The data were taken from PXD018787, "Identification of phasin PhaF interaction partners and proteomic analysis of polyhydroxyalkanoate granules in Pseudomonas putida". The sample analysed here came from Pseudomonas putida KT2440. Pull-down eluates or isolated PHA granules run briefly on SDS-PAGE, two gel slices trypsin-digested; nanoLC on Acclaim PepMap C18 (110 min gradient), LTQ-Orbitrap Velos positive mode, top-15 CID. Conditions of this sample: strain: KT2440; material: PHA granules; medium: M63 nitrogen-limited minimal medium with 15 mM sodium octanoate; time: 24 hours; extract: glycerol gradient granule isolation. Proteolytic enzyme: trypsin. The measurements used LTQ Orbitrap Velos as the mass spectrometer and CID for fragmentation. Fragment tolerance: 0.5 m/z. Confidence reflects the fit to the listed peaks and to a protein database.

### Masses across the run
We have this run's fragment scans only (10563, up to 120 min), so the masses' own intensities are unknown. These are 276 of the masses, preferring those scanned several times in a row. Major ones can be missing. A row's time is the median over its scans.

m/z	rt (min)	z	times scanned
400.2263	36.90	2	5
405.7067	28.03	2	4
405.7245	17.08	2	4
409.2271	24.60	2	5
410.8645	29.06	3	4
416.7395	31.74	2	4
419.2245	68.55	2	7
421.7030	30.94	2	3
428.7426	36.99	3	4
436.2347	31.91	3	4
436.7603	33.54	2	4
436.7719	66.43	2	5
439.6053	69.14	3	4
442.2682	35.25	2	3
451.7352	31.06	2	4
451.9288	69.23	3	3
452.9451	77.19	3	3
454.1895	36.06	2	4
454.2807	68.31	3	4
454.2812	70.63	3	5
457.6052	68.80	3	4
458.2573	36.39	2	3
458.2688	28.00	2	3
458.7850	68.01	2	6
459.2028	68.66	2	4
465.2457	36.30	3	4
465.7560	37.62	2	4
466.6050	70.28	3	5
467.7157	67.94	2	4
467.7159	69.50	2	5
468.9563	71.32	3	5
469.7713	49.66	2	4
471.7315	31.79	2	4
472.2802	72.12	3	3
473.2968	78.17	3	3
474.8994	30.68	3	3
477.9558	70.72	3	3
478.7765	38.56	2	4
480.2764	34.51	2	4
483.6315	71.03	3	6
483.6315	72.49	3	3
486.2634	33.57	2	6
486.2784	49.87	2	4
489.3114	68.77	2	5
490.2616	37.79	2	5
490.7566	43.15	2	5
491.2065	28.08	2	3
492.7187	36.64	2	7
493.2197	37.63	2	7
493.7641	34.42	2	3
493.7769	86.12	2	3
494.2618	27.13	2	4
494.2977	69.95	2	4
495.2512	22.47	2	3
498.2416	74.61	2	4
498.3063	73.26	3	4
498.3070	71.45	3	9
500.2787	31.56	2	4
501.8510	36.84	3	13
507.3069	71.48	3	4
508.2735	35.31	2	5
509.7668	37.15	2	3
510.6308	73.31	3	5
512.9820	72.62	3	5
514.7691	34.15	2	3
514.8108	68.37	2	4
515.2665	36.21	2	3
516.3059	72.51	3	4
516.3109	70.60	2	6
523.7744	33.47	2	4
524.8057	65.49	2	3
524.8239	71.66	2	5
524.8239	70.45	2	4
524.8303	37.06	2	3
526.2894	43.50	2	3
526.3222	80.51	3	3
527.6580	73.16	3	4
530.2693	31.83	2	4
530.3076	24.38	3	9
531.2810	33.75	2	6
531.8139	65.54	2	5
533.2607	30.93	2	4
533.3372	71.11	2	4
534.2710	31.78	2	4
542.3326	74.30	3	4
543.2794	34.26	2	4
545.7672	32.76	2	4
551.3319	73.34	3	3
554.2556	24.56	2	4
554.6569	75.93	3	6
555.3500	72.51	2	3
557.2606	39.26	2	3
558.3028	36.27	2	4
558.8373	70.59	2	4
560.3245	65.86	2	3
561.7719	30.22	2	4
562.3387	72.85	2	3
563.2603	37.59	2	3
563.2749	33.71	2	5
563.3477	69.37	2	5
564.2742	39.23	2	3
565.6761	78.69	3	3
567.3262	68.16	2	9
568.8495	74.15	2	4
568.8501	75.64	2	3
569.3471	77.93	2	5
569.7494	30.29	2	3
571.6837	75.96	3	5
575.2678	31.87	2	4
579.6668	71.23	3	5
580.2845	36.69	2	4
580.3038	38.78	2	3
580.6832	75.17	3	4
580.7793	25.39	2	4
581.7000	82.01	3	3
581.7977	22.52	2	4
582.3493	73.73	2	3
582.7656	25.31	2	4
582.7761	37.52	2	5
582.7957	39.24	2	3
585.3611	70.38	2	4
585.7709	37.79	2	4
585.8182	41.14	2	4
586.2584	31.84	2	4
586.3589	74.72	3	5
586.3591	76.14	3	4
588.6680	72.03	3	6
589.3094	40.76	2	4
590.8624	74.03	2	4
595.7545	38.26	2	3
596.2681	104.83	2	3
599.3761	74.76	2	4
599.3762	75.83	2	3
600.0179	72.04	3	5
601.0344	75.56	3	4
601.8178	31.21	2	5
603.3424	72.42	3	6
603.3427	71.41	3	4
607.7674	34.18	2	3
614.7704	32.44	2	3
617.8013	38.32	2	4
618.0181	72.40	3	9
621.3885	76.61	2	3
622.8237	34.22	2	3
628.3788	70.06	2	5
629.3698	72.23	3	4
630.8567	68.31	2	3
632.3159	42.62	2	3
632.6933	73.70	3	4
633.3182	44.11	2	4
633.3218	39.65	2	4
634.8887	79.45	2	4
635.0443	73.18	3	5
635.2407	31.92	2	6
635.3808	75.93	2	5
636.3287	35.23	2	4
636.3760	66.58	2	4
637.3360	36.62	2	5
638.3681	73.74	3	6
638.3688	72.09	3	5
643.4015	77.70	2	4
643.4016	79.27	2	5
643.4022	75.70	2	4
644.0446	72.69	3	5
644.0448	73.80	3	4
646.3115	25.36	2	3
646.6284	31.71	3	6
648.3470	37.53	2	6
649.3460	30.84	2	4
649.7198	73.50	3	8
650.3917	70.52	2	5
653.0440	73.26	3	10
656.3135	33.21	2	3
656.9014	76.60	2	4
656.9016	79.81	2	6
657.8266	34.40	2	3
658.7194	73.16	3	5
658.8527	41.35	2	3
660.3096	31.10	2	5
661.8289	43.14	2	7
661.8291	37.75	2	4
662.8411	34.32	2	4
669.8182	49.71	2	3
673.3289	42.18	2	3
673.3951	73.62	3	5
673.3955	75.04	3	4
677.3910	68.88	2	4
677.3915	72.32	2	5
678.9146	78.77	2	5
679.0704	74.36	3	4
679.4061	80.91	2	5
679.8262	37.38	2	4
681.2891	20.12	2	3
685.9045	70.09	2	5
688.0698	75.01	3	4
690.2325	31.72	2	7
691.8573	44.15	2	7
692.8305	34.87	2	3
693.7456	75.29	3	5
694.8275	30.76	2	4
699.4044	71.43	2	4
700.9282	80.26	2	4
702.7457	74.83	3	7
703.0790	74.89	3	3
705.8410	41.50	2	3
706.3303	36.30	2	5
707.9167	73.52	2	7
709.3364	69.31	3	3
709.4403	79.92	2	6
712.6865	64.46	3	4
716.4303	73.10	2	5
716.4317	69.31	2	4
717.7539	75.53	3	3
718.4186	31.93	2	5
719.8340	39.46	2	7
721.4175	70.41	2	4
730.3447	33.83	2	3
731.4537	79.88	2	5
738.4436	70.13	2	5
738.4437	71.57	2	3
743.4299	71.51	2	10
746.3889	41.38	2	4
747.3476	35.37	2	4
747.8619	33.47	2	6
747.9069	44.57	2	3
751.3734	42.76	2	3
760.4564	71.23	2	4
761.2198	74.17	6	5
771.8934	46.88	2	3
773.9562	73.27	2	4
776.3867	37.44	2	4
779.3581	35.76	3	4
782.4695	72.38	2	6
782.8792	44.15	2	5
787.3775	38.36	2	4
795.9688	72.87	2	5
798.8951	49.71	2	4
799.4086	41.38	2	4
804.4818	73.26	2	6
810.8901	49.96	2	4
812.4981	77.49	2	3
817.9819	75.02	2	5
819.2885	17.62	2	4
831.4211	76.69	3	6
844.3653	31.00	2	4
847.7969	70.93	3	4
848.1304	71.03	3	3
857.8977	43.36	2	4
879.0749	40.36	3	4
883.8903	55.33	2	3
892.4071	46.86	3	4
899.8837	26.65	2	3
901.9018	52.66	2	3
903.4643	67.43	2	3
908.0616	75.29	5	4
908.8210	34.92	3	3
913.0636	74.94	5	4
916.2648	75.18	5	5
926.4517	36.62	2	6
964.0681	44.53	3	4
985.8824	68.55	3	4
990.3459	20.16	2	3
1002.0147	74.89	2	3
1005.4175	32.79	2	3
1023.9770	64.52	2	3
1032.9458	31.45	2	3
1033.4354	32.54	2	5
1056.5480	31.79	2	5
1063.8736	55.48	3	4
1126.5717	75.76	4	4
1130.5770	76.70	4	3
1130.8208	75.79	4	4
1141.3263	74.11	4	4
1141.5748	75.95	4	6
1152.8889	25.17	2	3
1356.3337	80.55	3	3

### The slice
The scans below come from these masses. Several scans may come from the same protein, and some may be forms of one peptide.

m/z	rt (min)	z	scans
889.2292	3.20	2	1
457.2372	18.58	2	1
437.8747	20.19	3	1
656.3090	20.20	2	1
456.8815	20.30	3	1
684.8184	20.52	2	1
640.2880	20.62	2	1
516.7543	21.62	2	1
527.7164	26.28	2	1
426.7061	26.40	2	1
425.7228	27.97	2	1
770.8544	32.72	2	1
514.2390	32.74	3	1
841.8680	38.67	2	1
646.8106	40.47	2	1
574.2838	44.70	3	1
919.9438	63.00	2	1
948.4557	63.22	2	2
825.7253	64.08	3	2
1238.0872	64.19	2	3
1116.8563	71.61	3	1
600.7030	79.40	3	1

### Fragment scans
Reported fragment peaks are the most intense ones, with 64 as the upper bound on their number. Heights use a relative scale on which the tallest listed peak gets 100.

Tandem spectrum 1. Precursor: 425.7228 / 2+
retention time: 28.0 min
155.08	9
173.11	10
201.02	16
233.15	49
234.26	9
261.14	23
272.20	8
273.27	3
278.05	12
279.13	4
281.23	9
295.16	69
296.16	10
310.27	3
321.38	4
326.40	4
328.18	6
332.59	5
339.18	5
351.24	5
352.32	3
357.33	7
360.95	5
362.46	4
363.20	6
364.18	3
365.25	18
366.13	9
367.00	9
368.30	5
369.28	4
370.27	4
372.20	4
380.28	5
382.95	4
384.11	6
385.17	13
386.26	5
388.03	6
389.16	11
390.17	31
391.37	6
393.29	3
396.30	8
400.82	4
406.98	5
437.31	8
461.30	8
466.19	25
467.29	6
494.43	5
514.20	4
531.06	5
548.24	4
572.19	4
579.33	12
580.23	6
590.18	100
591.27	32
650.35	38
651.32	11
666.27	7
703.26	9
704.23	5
Fragment ions: 650.35 (y5+), 390.17 (y6++), 466.19 (y3+), 201.02 (b2+), 385.17 (b4+), 579.33 (y4+), 651.32 (y5+ M+1), 173.11 (a2+), 272.20 (b3+), 467.29 (y3+ M+1), 580.23 (y4+ M+1), 386.26 (b4+ M+1), 548.24 (b5+)
Candidate: AEALYQR (confident, 99%)
Source protein: Aerotaxis receptor (PP_2111, Q88L25)

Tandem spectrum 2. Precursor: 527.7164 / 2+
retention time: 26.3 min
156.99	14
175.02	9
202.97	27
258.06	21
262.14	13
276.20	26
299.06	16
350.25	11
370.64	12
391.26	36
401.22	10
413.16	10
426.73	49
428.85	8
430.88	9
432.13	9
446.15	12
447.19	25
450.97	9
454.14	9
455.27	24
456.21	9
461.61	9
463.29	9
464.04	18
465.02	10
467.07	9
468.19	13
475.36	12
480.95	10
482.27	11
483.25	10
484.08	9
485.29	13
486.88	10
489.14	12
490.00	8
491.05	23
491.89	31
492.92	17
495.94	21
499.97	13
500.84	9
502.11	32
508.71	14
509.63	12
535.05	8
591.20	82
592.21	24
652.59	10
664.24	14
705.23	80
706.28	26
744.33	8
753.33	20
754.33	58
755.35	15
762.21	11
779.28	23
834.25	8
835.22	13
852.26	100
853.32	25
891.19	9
Fragment ions: 852.26 (y7+), 591.20 (y5+), 705.23 (y6+), 426.73 (y7++), 391.26 (y3+), 202.97 (b2+), 276.20 (y2+), 706.28 (y6+ M+1), 853.32 (y7+ M+1), 592.21 (y5+ M+1), 779.28 (b7+), 258.06 (y2-H2O+), 464.04 (b4+), 664.24 (b6+), 446.15 (b4-H2O+), 762.21 (b7-NH3+), 350.25 (b3+), 891.19 (b8-NH3+), 175.02 (a2+), 535.05 (b5+)
Candidate: SDFNAEDEK (confident, 99%)
Source protein: Basic-amino-acid specific porin OprD (oprD, Q88NK1)

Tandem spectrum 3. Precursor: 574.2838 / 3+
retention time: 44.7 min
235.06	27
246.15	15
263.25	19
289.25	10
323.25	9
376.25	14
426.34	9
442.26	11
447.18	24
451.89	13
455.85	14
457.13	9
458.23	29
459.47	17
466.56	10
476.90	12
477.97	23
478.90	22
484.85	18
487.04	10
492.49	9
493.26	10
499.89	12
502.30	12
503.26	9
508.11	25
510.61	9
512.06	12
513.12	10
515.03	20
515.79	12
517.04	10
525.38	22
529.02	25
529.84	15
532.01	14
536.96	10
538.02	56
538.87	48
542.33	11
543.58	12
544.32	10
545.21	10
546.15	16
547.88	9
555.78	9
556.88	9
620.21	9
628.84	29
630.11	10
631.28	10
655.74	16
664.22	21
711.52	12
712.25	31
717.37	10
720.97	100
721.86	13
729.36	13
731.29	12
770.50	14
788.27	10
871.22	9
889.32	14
Fragment ions: 720.97 (y15-H2O++), 458.23 (y4+), 235.06 (a2+), 447.18 (b4+), 246.15 (y2+), 889.32 (y9+), 376.25 (b3+), 731.29 (y7+), 788.27 (y8+)
Candidate: VYLAQSGLTGTDGPDAR (confident, 99%)
Source protein: Membrane protein insertase YidC (yidC, P0A140)

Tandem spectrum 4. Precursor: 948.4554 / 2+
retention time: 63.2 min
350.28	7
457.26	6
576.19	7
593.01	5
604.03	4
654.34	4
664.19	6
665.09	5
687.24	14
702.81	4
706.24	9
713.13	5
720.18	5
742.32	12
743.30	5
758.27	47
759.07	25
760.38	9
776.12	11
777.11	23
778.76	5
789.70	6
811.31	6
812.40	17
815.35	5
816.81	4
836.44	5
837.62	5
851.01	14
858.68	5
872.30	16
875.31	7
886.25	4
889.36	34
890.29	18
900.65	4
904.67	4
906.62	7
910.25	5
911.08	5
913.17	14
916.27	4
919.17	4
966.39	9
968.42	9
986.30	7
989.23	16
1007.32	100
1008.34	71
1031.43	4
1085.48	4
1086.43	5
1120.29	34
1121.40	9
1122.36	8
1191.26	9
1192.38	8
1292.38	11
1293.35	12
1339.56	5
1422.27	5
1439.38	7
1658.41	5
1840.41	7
Fragment ions: 1007.32 (y9+), 1008.34 (y9+ M+1), 758.27 (b7-H2O+), 1120.29 (y10+), 889.36 (b8+), 890.29 (b8+ M+1), 989.23 (y9-H2O+), 872.30 (b8-NH3+), 687.24 (b6-H2O+), 776.12 (b7+), 1292.38 (y12+), 1121.40 (y10+ M+1), 1191.26 (y11+), 968.42 (b9-H2O+), 1192.38 (y11+ M+1), 1439.38 (y13+), 986.30 (b9+), 664.19 (y6+), 811.31 (y7+), 910.25 (y8+), 720.18 (y13++), 593.01 (y5+), 1085.48 (b10+), 604.03 (b5+)
Candidate: (+57.02)-VGDQFTALPVFATDDSR (tentative, 60%); VGD(+57.02)QFTALPVFATDDSR (doubtful, 10%)
The peaks do not settle the modification site.
Source protein: Basic-amino-acid specific porin OprD (oprD, Q88NK1), if the peptide is right

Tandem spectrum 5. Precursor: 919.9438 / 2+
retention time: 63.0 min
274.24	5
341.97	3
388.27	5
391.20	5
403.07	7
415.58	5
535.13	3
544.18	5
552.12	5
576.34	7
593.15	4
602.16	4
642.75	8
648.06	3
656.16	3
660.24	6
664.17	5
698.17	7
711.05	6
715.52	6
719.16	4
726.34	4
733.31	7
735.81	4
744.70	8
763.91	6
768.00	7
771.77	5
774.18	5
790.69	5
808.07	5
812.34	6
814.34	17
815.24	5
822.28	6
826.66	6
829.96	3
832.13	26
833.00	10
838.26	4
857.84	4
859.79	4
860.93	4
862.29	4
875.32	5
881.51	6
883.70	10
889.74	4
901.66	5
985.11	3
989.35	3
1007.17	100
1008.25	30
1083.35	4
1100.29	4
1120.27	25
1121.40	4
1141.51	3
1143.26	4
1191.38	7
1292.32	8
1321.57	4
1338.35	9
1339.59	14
Fragment ions: 1007.17 (y9+), 1008.25 (y9+ M+1), 832.13 (b8+), 1120.27 (y10+), 833.00 (b8+ M+1), 1292.32 (y12+), 1191.38 (y11+), 664.17 (y6+), 1121.40 (y10+ M+1), 593.15 (y5+), 719.16 (b7+), 648.06 (b6+)
Candidate: VGDQFTALPVFATDDSR (fairly confident, 90%)
Source protein: Basic-amino-acid specific porin OprD (oprD, Q88NK1)

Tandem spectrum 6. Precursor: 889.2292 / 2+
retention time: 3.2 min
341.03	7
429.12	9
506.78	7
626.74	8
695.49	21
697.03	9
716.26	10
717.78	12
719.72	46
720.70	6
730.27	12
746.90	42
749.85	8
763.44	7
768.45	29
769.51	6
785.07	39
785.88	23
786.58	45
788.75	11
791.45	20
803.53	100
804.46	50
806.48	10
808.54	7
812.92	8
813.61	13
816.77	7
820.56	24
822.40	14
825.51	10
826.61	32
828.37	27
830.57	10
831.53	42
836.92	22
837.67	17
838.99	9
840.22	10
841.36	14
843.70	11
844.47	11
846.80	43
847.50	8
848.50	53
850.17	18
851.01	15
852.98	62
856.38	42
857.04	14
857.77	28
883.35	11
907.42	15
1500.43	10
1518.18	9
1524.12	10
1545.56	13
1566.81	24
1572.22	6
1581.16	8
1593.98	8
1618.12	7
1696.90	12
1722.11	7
Fragment ions: no assignments
Candidate: not identified

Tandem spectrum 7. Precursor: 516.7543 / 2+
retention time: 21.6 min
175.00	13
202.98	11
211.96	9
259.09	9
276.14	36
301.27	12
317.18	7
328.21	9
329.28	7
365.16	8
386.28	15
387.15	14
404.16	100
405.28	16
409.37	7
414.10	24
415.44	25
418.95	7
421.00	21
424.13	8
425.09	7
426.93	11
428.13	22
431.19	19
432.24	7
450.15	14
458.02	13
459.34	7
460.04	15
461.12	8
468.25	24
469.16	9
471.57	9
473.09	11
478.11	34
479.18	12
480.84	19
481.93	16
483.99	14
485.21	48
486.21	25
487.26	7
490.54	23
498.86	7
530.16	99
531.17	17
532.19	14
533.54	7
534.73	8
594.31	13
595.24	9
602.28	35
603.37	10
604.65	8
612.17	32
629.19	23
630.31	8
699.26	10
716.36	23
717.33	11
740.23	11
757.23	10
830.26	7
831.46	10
Fragment ions: 404.16 (y3+), 530.16 (b5+), 276.14 (y2+), 602.28 (y5+), 612.17 (b6-NH3+), 414.10 (b4-NH3+), 716.36 (y6+), 629.19 (b6+), 431.19 (b4+), 531.17 (b5+ M+1), 405.28 (y3+ M+1), 175.00 (a2+ or y1+), 740.23 (b7-NH3+), 202.98 (b2+), 717.33 (y6+ M+1), 603.37 (y5+ M+1), 757.23 (b7+), 259.09 (y2-NH3+), 630.31 (b6+ M+1), 317.18 (b3+), 432.24 (b4+ M+1)
Candidate: SDNNVVQTR (confident, 99%)
Source protein: Membrane protein insertase YidC (yidC, P0A140)

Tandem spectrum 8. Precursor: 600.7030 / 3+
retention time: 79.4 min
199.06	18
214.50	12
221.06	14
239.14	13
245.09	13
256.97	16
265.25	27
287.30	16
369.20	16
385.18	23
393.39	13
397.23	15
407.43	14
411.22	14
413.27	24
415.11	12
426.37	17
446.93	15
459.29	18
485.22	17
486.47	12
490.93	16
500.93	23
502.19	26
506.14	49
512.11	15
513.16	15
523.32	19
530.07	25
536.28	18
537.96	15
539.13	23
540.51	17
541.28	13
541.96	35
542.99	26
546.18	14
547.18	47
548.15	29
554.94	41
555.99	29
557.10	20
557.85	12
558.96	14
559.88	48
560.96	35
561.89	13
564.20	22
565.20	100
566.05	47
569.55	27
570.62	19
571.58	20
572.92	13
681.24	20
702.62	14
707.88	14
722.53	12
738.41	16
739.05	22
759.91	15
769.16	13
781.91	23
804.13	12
Fragment ions: no assignments
Candidate: unknown

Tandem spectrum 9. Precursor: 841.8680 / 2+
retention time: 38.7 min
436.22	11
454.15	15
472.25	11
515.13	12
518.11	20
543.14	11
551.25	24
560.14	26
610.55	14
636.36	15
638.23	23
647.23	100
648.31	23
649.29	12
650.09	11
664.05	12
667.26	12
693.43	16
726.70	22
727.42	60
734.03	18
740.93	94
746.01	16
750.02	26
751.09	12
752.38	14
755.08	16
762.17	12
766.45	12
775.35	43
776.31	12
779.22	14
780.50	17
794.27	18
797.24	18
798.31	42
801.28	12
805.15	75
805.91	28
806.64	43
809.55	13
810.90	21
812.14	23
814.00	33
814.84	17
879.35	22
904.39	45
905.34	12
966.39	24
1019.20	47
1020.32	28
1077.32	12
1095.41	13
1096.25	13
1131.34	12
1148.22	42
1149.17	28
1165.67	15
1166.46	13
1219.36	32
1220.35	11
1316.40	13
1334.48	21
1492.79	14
Compared with scan 2, this peptide measures about 628.30 Da heavier. Shared peaks include scan 2's b6+ and b7+. Shifted by that mass, divided by the ion's charge: that scan's y2+ to 904.39 (y7+ here), y3+ to 1019.20 (y8+ here), y5+ to 1219.36 (y10+ here), y7++ to 740.93 (y12++ here).
Fragment ions: 647.23 (y5+), 740.93 (y12++), 1019.20 (y8+), 904.39 (y7+), 775.35 (y6+), 798.31 (y13++), 1148.22 (y9+), 1219.36 (y10+), 1149.17 (y9+ M+1), 1020.32 (y8+ M+1), 560.14 (y4+), 648.31 (y5+ M+1), 518.11 (b5-NH3+), 779.22 (b7+), 1316.40 (y11-NH3+), 762.17 (b7-NH3+), 905.34 (y7+ M+1), 776.31 (y6+ M+1), 664.05 (b6+), 667.26 (y11++), 1131.34 (y9-NH3+), 543.14 (y4-NH3+), 1220.35 (y10+ M+1)
Candidate: SDFNAEDEKSWQAR (confident, 99%)
Source protein: Basic-amino-acid specific porin OprD (oprD, Q88NK1)

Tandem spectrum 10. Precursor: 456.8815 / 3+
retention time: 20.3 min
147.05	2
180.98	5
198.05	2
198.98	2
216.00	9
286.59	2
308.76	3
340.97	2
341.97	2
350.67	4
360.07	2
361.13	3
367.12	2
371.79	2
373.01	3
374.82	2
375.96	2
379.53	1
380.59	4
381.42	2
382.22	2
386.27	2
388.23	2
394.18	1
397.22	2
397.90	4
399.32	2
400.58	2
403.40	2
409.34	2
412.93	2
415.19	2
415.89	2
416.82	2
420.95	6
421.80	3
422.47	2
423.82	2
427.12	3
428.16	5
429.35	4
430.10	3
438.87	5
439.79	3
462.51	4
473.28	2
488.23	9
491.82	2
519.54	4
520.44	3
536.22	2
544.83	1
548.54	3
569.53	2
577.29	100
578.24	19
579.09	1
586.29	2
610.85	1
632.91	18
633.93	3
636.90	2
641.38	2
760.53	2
Fragment ions: no assignments
Candidate: unassigned

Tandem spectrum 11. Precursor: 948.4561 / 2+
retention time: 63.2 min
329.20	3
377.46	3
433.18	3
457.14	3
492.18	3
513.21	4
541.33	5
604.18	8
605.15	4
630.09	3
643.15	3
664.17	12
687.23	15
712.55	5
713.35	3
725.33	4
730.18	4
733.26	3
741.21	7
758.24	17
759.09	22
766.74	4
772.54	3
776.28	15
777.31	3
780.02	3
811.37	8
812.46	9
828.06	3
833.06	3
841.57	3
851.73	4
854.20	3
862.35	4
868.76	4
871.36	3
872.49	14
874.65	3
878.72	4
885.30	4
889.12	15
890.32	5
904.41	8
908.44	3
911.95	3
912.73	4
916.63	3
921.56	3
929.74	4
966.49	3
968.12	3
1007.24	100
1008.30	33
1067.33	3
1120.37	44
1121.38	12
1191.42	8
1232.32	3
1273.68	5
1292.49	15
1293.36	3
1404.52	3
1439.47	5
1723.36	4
Compared with scan 5, the neutral mass is about 57.02 Da heavier. Shared peaks include that scan's y6+, y9+, y10+, y11+ and y12+. Shifted by that mass: that scan's b7+ to 776.28, b8+ to 889.12.
Fragment ions: 1007.24 (y9+), 1120.37 (y10+), 1008.30 (y9+ M+1), 759.09 (b7-NH3+), 758.24 (b7-H2O+), 1292.49 (y12+), 687.23 (b6-H2O+), 776.28 (b7+), 889.12 (b8+), 872.49 (b8-NH3+), 1121.38 (y10+ M+1), 664.17 (y6+), 811.37 (y7+), 1191.42 (y11+), 604.18 (b5+), 890.32 (b8+ M+1), 1439.47 (y13+), 1067.33 (b10-H2O+), 871.36 (b8-H2O+), 492.18 (y4+), 457.14 (b4+), 1232.32 (b11+), 777.31 (b7+ M+1), 1293.36 (y12+ M+1), 1404.52 (b13+)
Candidate: (+57.02)-VGDQFTALPVFATDDSR (leaning, 65%); VGD(+57.02)QFTALPVFATDDSR (doubtful, 5%)
The peaks do not settle the modification site.
Source protein: Basic-amino-acid specific porin OprD (oprD, Q88NK1), if the peptide is right

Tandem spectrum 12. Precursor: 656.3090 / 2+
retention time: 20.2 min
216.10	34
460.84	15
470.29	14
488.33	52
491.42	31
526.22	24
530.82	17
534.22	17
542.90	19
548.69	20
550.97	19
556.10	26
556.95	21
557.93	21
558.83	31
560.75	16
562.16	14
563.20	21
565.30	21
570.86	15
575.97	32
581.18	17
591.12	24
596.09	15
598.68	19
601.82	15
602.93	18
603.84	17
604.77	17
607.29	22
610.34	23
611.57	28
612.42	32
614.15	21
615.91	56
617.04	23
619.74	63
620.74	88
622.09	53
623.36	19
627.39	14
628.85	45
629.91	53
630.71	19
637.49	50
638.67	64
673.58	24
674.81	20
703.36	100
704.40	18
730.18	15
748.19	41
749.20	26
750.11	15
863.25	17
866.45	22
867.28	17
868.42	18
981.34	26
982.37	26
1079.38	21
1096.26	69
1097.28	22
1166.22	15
Fragment ions: 703.36 (y8+), 1096.26 (y11+), 488.33 (y6+), 216.10 (b2+), 491.42 (y10++), 981.34 (y10+), 591.12 (b5-H2O+), 1097.28 (y11+ M+1), 866.45 (y9+), 1079.38 (y11-NH3+), 548.69 (y11++), 704.40 (y8+ M+1), 863.25 (b8-H2O+), 581.18 (a5+)
Candidate: SQDDYSKGGGAVK (confident, 99%)
Source protein: Basic-amino-acid specific porin OprD (oprD, Q88NK1)

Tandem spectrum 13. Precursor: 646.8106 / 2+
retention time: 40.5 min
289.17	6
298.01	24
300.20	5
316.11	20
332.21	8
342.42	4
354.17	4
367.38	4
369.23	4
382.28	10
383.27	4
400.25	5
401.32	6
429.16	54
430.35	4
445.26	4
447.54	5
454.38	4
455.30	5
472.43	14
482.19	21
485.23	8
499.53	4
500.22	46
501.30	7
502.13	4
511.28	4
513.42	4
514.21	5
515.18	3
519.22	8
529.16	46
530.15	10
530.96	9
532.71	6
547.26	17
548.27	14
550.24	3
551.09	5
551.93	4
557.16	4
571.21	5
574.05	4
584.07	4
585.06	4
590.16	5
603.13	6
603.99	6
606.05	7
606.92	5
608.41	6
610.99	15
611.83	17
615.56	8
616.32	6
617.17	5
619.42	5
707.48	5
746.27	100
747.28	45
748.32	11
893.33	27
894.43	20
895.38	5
Fragment ions: 746.27 (y7+), 529.16 (b6-H2O+), 747.28 (y7+ M+1), 893.33 (y8+), 316.11 (y6-H2O++), 894.43 (y8+ M+1), 547.26 (b6+), 382.28 (b5-H2O+), 530.15 (b6-H2O+ M+1), 519.22 (a6+), 400.25 (b5+)
Candidate: AGTGLFPTGSD(+57.02)GR (doubtful, 30%)
Source protein: Basic-amino-acid specific porin OprD (oprD, Q88NK1), if the peptide is right

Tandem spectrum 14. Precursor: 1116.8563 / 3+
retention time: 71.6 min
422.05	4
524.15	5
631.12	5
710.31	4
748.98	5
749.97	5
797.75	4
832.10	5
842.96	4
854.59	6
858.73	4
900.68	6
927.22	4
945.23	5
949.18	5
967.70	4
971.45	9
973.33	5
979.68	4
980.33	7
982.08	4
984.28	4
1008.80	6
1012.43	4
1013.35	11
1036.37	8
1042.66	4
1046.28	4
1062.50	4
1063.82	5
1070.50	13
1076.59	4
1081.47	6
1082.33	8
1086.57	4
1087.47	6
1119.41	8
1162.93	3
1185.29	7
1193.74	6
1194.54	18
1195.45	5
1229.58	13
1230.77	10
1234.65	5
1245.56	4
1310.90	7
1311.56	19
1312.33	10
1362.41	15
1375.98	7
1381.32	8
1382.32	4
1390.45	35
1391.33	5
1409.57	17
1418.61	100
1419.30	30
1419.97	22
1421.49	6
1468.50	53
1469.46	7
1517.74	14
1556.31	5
Fragment ions: 1418.61 (y24++), 1468.50 (y25++), 1390.45 (y23++), 1311.56 (y21++), 1194.54 (y19++), 1409.57 (y24-H2O++), 1517.74 (y26++), 1070.50 (y17++), 1229.58 (y20++), 971.45 (b19++), 1082.33 (y8+), 524.15 (y3+), 1245.56 (y9+), 710.31 (b8-H2O+)
Candidate: EANVVGGTYAFTDNLSTSLYYSKVEDYWR (fairly confident, 90%)
Source protein: Basic-amino-acid specific porin OprD (oprD, Q88NK1)

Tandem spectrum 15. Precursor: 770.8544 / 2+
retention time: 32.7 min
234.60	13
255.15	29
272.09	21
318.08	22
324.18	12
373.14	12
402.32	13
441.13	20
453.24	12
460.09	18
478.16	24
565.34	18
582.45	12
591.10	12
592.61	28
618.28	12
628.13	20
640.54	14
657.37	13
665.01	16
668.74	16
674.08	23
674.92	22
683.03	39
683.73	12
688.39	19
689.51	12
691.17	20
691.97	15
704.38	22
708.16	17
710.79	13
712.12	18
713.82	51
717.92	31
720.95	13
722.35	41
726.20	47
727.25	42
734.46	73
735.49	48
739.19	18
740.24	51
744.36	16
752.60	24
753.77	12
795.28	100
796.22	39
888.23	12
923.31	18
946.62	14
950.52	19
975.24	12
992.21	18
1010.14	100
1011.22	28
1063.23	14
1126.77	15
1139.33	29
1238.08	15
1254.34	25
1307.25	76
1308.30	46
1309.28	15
Fragment ions: 1010.14 (y9+), 795.28 (y7+), 1307.25 (b12+), 1308.30 (b12+ M+1), 796.22 (y7+ M+1), 1139.33 (y10+), 1011.22 (y9+ M+1), 1254.34 (y11+), 478.16 (y4+), 992.21 (y9-H2O+), 460.09 (y4-H2O+), 923.31 (y8+), 1063.23 (b10+), 618.28 (b6+), 591.10 (y5+)
Candidate: SAQDESKGFIEDSK (confident, 99%)
Source protein: Basic-amino-acid specific porin OprD (oprD, Q88NK1)

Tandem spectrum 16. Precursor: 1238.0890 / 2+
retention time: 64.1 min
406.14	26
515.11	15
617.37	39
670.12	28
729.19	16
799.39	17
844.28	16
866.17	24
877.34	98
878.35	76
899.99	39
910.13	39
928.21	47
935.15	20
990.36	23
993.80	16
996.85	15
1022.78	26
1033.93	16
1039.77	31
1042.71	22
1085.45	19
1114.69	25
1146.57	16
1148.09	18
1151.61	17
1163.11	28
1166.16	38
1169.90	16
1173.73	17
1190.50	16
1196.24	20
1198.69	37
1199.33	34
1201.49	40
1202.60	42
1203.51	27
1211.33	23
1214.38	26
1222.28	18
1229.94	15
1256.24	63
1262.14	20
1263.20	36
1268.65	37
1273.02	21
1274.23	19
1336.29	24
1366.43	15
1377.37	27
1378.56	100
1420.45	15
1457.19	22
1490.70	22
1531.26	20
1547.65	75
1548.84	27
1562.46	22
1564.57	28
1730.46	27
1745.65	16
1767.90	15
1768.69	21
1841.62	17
Fragment ions: 877.34 (y8+), 1547.65 (y16+), 928.21 (b9+), 910.13 (b9-H2O+), 617.37 (y6+), 1548.84 (y16+ M+1), 990.36 (y9+), 1490.70 (y15+), 1745.65 (b18+), 1366.43 (b15-H2O+), 1767.90 (y18+)
Candidate: VTGDGDYGYGIDGGGTIFLANSVAR (fairly confident, 90%)
Source protein: Basic-amino-acid specific porin OprD (oprD, Q88NK1)

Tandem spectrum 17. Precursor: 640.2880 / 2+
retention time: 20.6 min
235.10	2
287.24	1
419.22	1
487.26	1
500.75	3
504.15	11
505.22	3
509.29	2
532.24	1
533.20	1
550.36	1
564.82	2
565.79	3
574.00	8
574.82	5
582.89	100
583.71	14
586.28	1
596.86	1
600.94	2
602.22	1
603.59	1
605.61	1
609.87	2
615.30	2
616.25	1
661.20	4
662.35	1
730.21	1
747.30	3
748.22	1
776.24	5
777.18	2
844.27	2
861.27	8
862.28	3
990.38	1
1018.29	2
Fragment ions: 582.89 (y10++), 504.15 (y5+), 861.27 (y8+), 776.24 (b6+), 747.30 (y7+), 509.29 (y9++), 777.18 (b6+ M+1)
Candidate: DFRNNEGGQSR (confident, 99%)
Source protein: Basic-amino-acid specific porin OprD (oprD, Q88NK1)

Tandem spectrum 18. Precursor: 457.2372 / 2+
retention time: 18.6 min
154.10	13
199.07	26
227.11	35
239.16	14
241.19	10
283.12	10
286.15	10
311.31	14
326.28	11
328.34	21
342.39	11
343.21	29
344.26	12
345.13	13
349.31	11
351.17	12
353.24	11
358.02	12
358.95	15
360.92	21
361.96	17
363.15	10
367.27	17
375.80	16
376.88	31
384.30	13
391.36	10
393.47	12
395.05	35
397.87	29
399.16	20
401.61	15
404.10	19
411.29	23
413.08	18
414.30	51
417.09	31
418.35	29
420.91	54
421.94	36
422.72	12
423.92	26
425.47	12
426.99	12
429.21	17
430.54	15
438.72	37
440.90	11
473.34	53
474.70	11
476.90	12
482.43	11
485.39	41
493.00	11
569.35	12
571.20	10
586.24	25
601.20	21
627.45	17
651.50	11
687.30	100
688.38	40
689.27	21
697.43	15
Fragment ions: 687.30 (y7+), 414.30 (y4+), 485.39 (y5+), 688.38 (y7+ M+1), 227.11 (b2+), 343.21 (y3+), 199.07 (a2+), 586.24 (y6+), 411.29 (b4-H2O+), 328.34 (b3+), 429.21 (b4+), 571.20 (b6+)
Candidate: PETTAAPAR (confident, 99%)
Source protein: Acetyltransferase, GNAT family (PP_2891, Q88IV8)

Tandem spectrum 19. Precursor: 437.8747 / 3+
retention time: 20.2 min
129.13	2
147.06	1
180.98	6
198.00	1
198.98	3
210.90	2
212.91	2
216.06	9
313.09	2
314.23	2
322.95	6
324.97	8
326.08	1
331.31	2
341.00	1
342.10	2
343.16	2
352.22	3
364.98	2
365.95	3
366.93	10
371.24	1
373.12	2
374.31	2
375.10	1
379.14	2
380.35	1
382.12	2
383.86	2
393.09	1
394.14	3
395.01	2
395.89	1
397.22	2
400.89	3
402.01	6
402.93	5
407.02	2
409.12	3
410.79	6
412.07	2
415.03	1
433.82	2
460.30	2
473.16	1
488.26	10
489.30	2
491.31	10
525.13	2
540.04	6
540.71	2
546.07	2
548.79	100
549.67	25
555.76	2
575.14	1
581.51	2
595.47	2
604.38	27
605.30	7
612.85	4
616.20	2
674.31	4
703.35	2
The same neutral mass as scan 12, at another charge and at about the same time. The peaks in common include scan 12's b2+, y6+, y10++ and y11++.
Fragment ions: 548.79 (y11++), 491.31 (y10++), 488.26 (y6+), 216.06 (b2+), 612.85 (y12++), 198.98 (b2-NH3+), 352.22 (y8++), 489.30 (y6+ M+1), 313.09 (b3-H2O+)
Candidate: SQDDYSKGGGAVK (confident, 99%)
Source protein: Basic-amino-acid specific porin OprD (oprD, Q88NK1)

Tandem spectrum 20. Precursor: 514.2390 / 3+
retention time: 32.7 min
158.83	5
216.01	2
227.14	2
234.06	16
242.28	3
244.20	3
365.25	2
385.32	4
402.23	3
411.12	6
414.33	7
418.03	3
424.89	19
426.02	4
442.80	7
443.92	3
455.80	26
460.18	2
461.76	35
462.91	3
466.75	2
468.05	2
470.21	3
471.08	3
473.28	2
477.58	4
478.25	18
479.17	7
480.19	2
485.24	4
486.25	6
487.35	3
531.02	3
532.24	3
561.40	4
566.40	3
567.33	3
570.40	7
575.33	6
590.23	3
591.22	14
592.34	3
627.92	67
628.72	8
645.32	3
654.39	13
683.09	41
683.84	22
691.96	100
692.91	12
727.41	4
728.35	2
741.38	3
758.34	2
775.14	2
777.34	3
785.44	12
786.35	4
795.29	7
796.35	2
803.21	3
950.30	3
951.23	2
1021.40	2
The same neutral mass as scan 15, in a different charge state and at about the same time. Shared peaks include that scan's y4+, y5+ and y7+.
Fragment ions: 691.96 (y12++), 627.92 (y11++), 461.76 (y12+++), 455.80 (y12-H2O+++ or y12-NH3+++), 478.25 (y4+), 234.06 (y2+), 591.22 (y5+), 654.39 (b12++), 795.29 (y7+), 479.17 (y4+ M+1), 570.40 (y10++), 727.41 (y13++), 777.34 (y7-H2O+), 803.21 (b8+), 592.34 (y5+ M+1), 950.30 (b9+), 460.18 (y4-H2O+), 796.35 (y7+ M+1)
Candidate: SAQDESKGFIEDSK (confident, 99%)
Source protein: Basic-amino-acid specific porin OprD (oprD, Q88NK1)

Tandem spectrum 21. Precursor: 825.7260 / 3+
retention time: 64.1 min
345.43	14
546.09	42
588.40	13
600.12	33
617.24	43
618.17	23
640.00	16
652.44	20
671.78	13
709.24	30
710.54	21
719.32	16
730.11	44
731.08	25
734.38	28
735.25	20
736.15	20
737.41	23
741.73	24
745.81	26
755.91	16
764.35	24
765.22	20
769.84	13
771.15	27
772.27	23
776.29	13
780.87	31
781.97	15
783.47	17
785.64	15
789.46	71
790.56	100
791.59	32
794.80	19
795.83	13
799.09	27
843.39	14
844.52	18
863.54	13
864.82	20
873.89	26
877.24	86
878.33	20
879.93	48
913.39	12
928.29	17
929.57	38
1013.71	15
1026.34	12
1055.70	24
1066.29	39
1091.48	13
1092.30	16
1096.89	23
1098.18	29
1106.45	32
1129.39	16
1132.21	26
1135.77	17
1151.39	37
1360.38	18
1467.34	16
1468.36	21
Same neutral mass as scan 16, at another charge and at about the same time. The peaks in common include that scan's b9+, y6+ and y8+.
Fragment ions: 790.56 (b17-H2O++), 877.24 (y8+), 730.11 (y7+), 617.24 (y6+), 546.09 (y5+), 1066.29 (b22++), 929.57 (b19++), 1151.39 (b24++), 600.12 (y6-NH3+), 1106.45 (b23-H2O++), 1098.18 (b11+), 745.81 (y15++), 731.08 (y7+ M+1), 618.17 (y6+ M+1), 878.33 (y8+ M+1), 928.29 (b9+), 1091.48 (y10+)
Candidate: VTGDGDYGYGIDGGGTIFLANSVAR (fairly confident, 90%)
Source protein: Basic-amino-acid specific porin OprD (oprD, Q88NK1)

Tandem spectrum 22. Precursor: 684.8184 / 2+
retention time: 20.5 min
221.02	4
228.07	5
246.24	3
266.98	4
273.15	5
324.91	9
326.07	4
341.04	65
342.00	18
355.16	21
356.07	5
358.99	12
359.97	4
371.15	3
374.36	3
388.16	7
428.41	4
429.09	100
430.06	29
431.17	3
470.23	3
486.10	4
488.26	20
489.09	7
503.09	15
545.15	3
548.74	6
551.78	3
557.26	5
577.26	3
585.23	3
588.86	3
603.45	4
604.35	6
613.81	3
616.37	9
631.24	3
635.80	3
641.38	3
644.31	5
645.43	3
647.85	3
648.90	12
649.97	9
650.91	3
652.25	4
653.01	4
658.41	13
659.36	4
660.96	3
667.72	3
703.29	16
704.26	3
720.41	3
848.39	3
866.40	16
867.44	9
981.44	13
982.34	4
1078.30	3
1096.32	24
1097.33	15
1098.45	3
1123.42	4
Fragment ions: 1096.32 (y11+), 488.26 (y6+), 866.40 (y9+), 703.29 (y8+), 503.09 (b4+), 1097.33 (y11+ M+1), 981.44 (y10+), 867.44 (y9+ M+1), 616.37 (y7+), 489.09 (y6+ M+1), 388.16 (b3+), 548.74 (y11++), 273.15 (b2+), 228.07 (y2-H2O+), 486.10 (b4-NH3+), 982.34 (y10+ M+1), 1123.42 (b11+), 704.26 (y8+ M+1), 246.24 (y2+), 371.15 (b3-NH3+), 431.17 (y5+), 848.39 (y9-H2O+)
Candidate: (+57.02)-SQDDYSKGGGAVK (tentative, 40%)
Source protein: Basic-amino-acid specific porin OprD (oprD, Q88NK1), if the peptide is right

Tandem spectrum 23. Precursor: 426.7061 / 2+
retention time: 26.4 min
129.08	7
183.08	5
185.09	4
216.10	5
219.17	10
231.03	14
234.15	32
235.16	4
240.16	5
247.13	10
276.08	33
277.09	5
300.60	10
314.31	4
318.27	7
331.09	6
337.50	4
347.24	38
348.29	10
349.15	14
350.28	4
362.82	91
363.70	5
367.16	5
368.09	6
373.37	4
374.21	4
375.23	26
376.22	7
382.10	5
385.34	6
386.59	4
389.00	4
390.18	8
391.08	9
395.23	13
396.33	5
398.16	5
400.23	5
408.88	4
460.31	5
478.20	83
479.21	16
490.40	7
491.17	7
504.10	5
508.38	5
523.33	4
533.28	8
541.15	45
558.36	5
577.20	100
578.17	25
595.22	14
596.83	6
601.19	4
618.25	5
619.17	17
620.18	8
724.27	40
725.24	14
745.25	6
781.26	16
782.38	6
Fragment ions: 577.20 (b6+), 478.20 (b5+), 276.08 (y2+), 375.23 (y3+), 578.17 (b6+ M+1), 479.21 (b5+ M+1), 781.26 (y7+), 595.22 (y5+), 391.08 (y7++), 129.08 (y1-H2O+), 376.22 (y3+ M+1), 782.38 (y7+ M+1)
Candidate: AADYGVEK (fairly confident, 85%)
Source protein: Pyocin R2_PP, baseplate/tail fiber protein (gpJ, Q88IE5)

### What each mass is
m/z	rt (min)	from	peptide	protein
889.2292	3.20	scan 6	unknown	-
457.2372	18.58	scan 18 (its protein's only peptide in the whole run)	PETTAAPAR	Acetyltransferase, GNAT family (Q88IV8) (rests on one peptide)
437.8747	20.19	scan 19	SQDDYSKGGGAVK	oprD
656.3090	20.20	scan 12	SQDDYSKGGGAVK	oprD
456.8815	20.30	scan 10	unknown	-
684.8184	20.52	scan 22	(+57.02)-SQDDYSKGGGAVK (only a guess)	oprD, if the peptide is right
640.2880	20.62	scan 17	DFRNNEGGQSR	oprD
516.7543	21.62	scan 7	SDNNVVQTR	yidC
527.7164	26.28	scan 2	SDFNAEDEK	oprD
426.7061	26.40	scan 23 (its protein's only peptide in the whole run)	AADYGVEK	gpJ (rests on one peptide)
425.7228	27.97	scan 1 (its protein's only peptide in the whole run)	AEALYQR	Aerotaxis receptor (Q88L25) (rests on one peptide)
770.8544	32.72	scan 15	SAQDESKGFIEDSK	oprD
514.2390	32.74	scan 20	SAQDESKGFIEDSK	oprD
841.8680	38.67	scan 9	SDFNAEDEKSWQAR	oprD
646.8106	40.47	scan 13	AGTGLFPTGSD(+57.02)GR (only a guess)	oprD, if the peptide is right
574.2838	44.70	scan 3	VYLAQSGLTGTDGPDAR	yidC
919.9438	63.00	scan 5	VGDQFTALPVFATDDSR	oprD
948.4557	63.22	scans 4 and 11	(+57.02)-VGDQFTALPVFATDDSR (uncertain)	oprD, if the peptide is right
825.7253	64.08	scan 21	VTGDGDYGYGIDGGGTIFLANSVAR	oprD
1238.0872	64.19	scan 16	VTGDGDYGYGIDGGGTIFLANSVAR	oprD
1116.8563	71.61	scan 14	EANVVGGTYAFTDNLSTSLYYSKVEDYWR	oprD
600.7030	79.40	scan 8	unknown	-

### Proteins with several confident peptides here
- Scans 2, 5, 9, 12, 14, 15, 16, 17, 19, 20 and 21: 8 peptides of Basic-amino-acid specific porin OprD (oprD, Q88NK1). These scans cover residues 24-37, 50-60, 115-127, 137-153, 197-225 and 293-331 of its 421 residues. Scans 4, 11, 13 and 22 may belong here too.
- Scans 3 and 7: 2 peptides of Membrane protein insertase YidC (yidC, P0A140). These scans cover residues 130-146 and 286-294 of its 560 residues.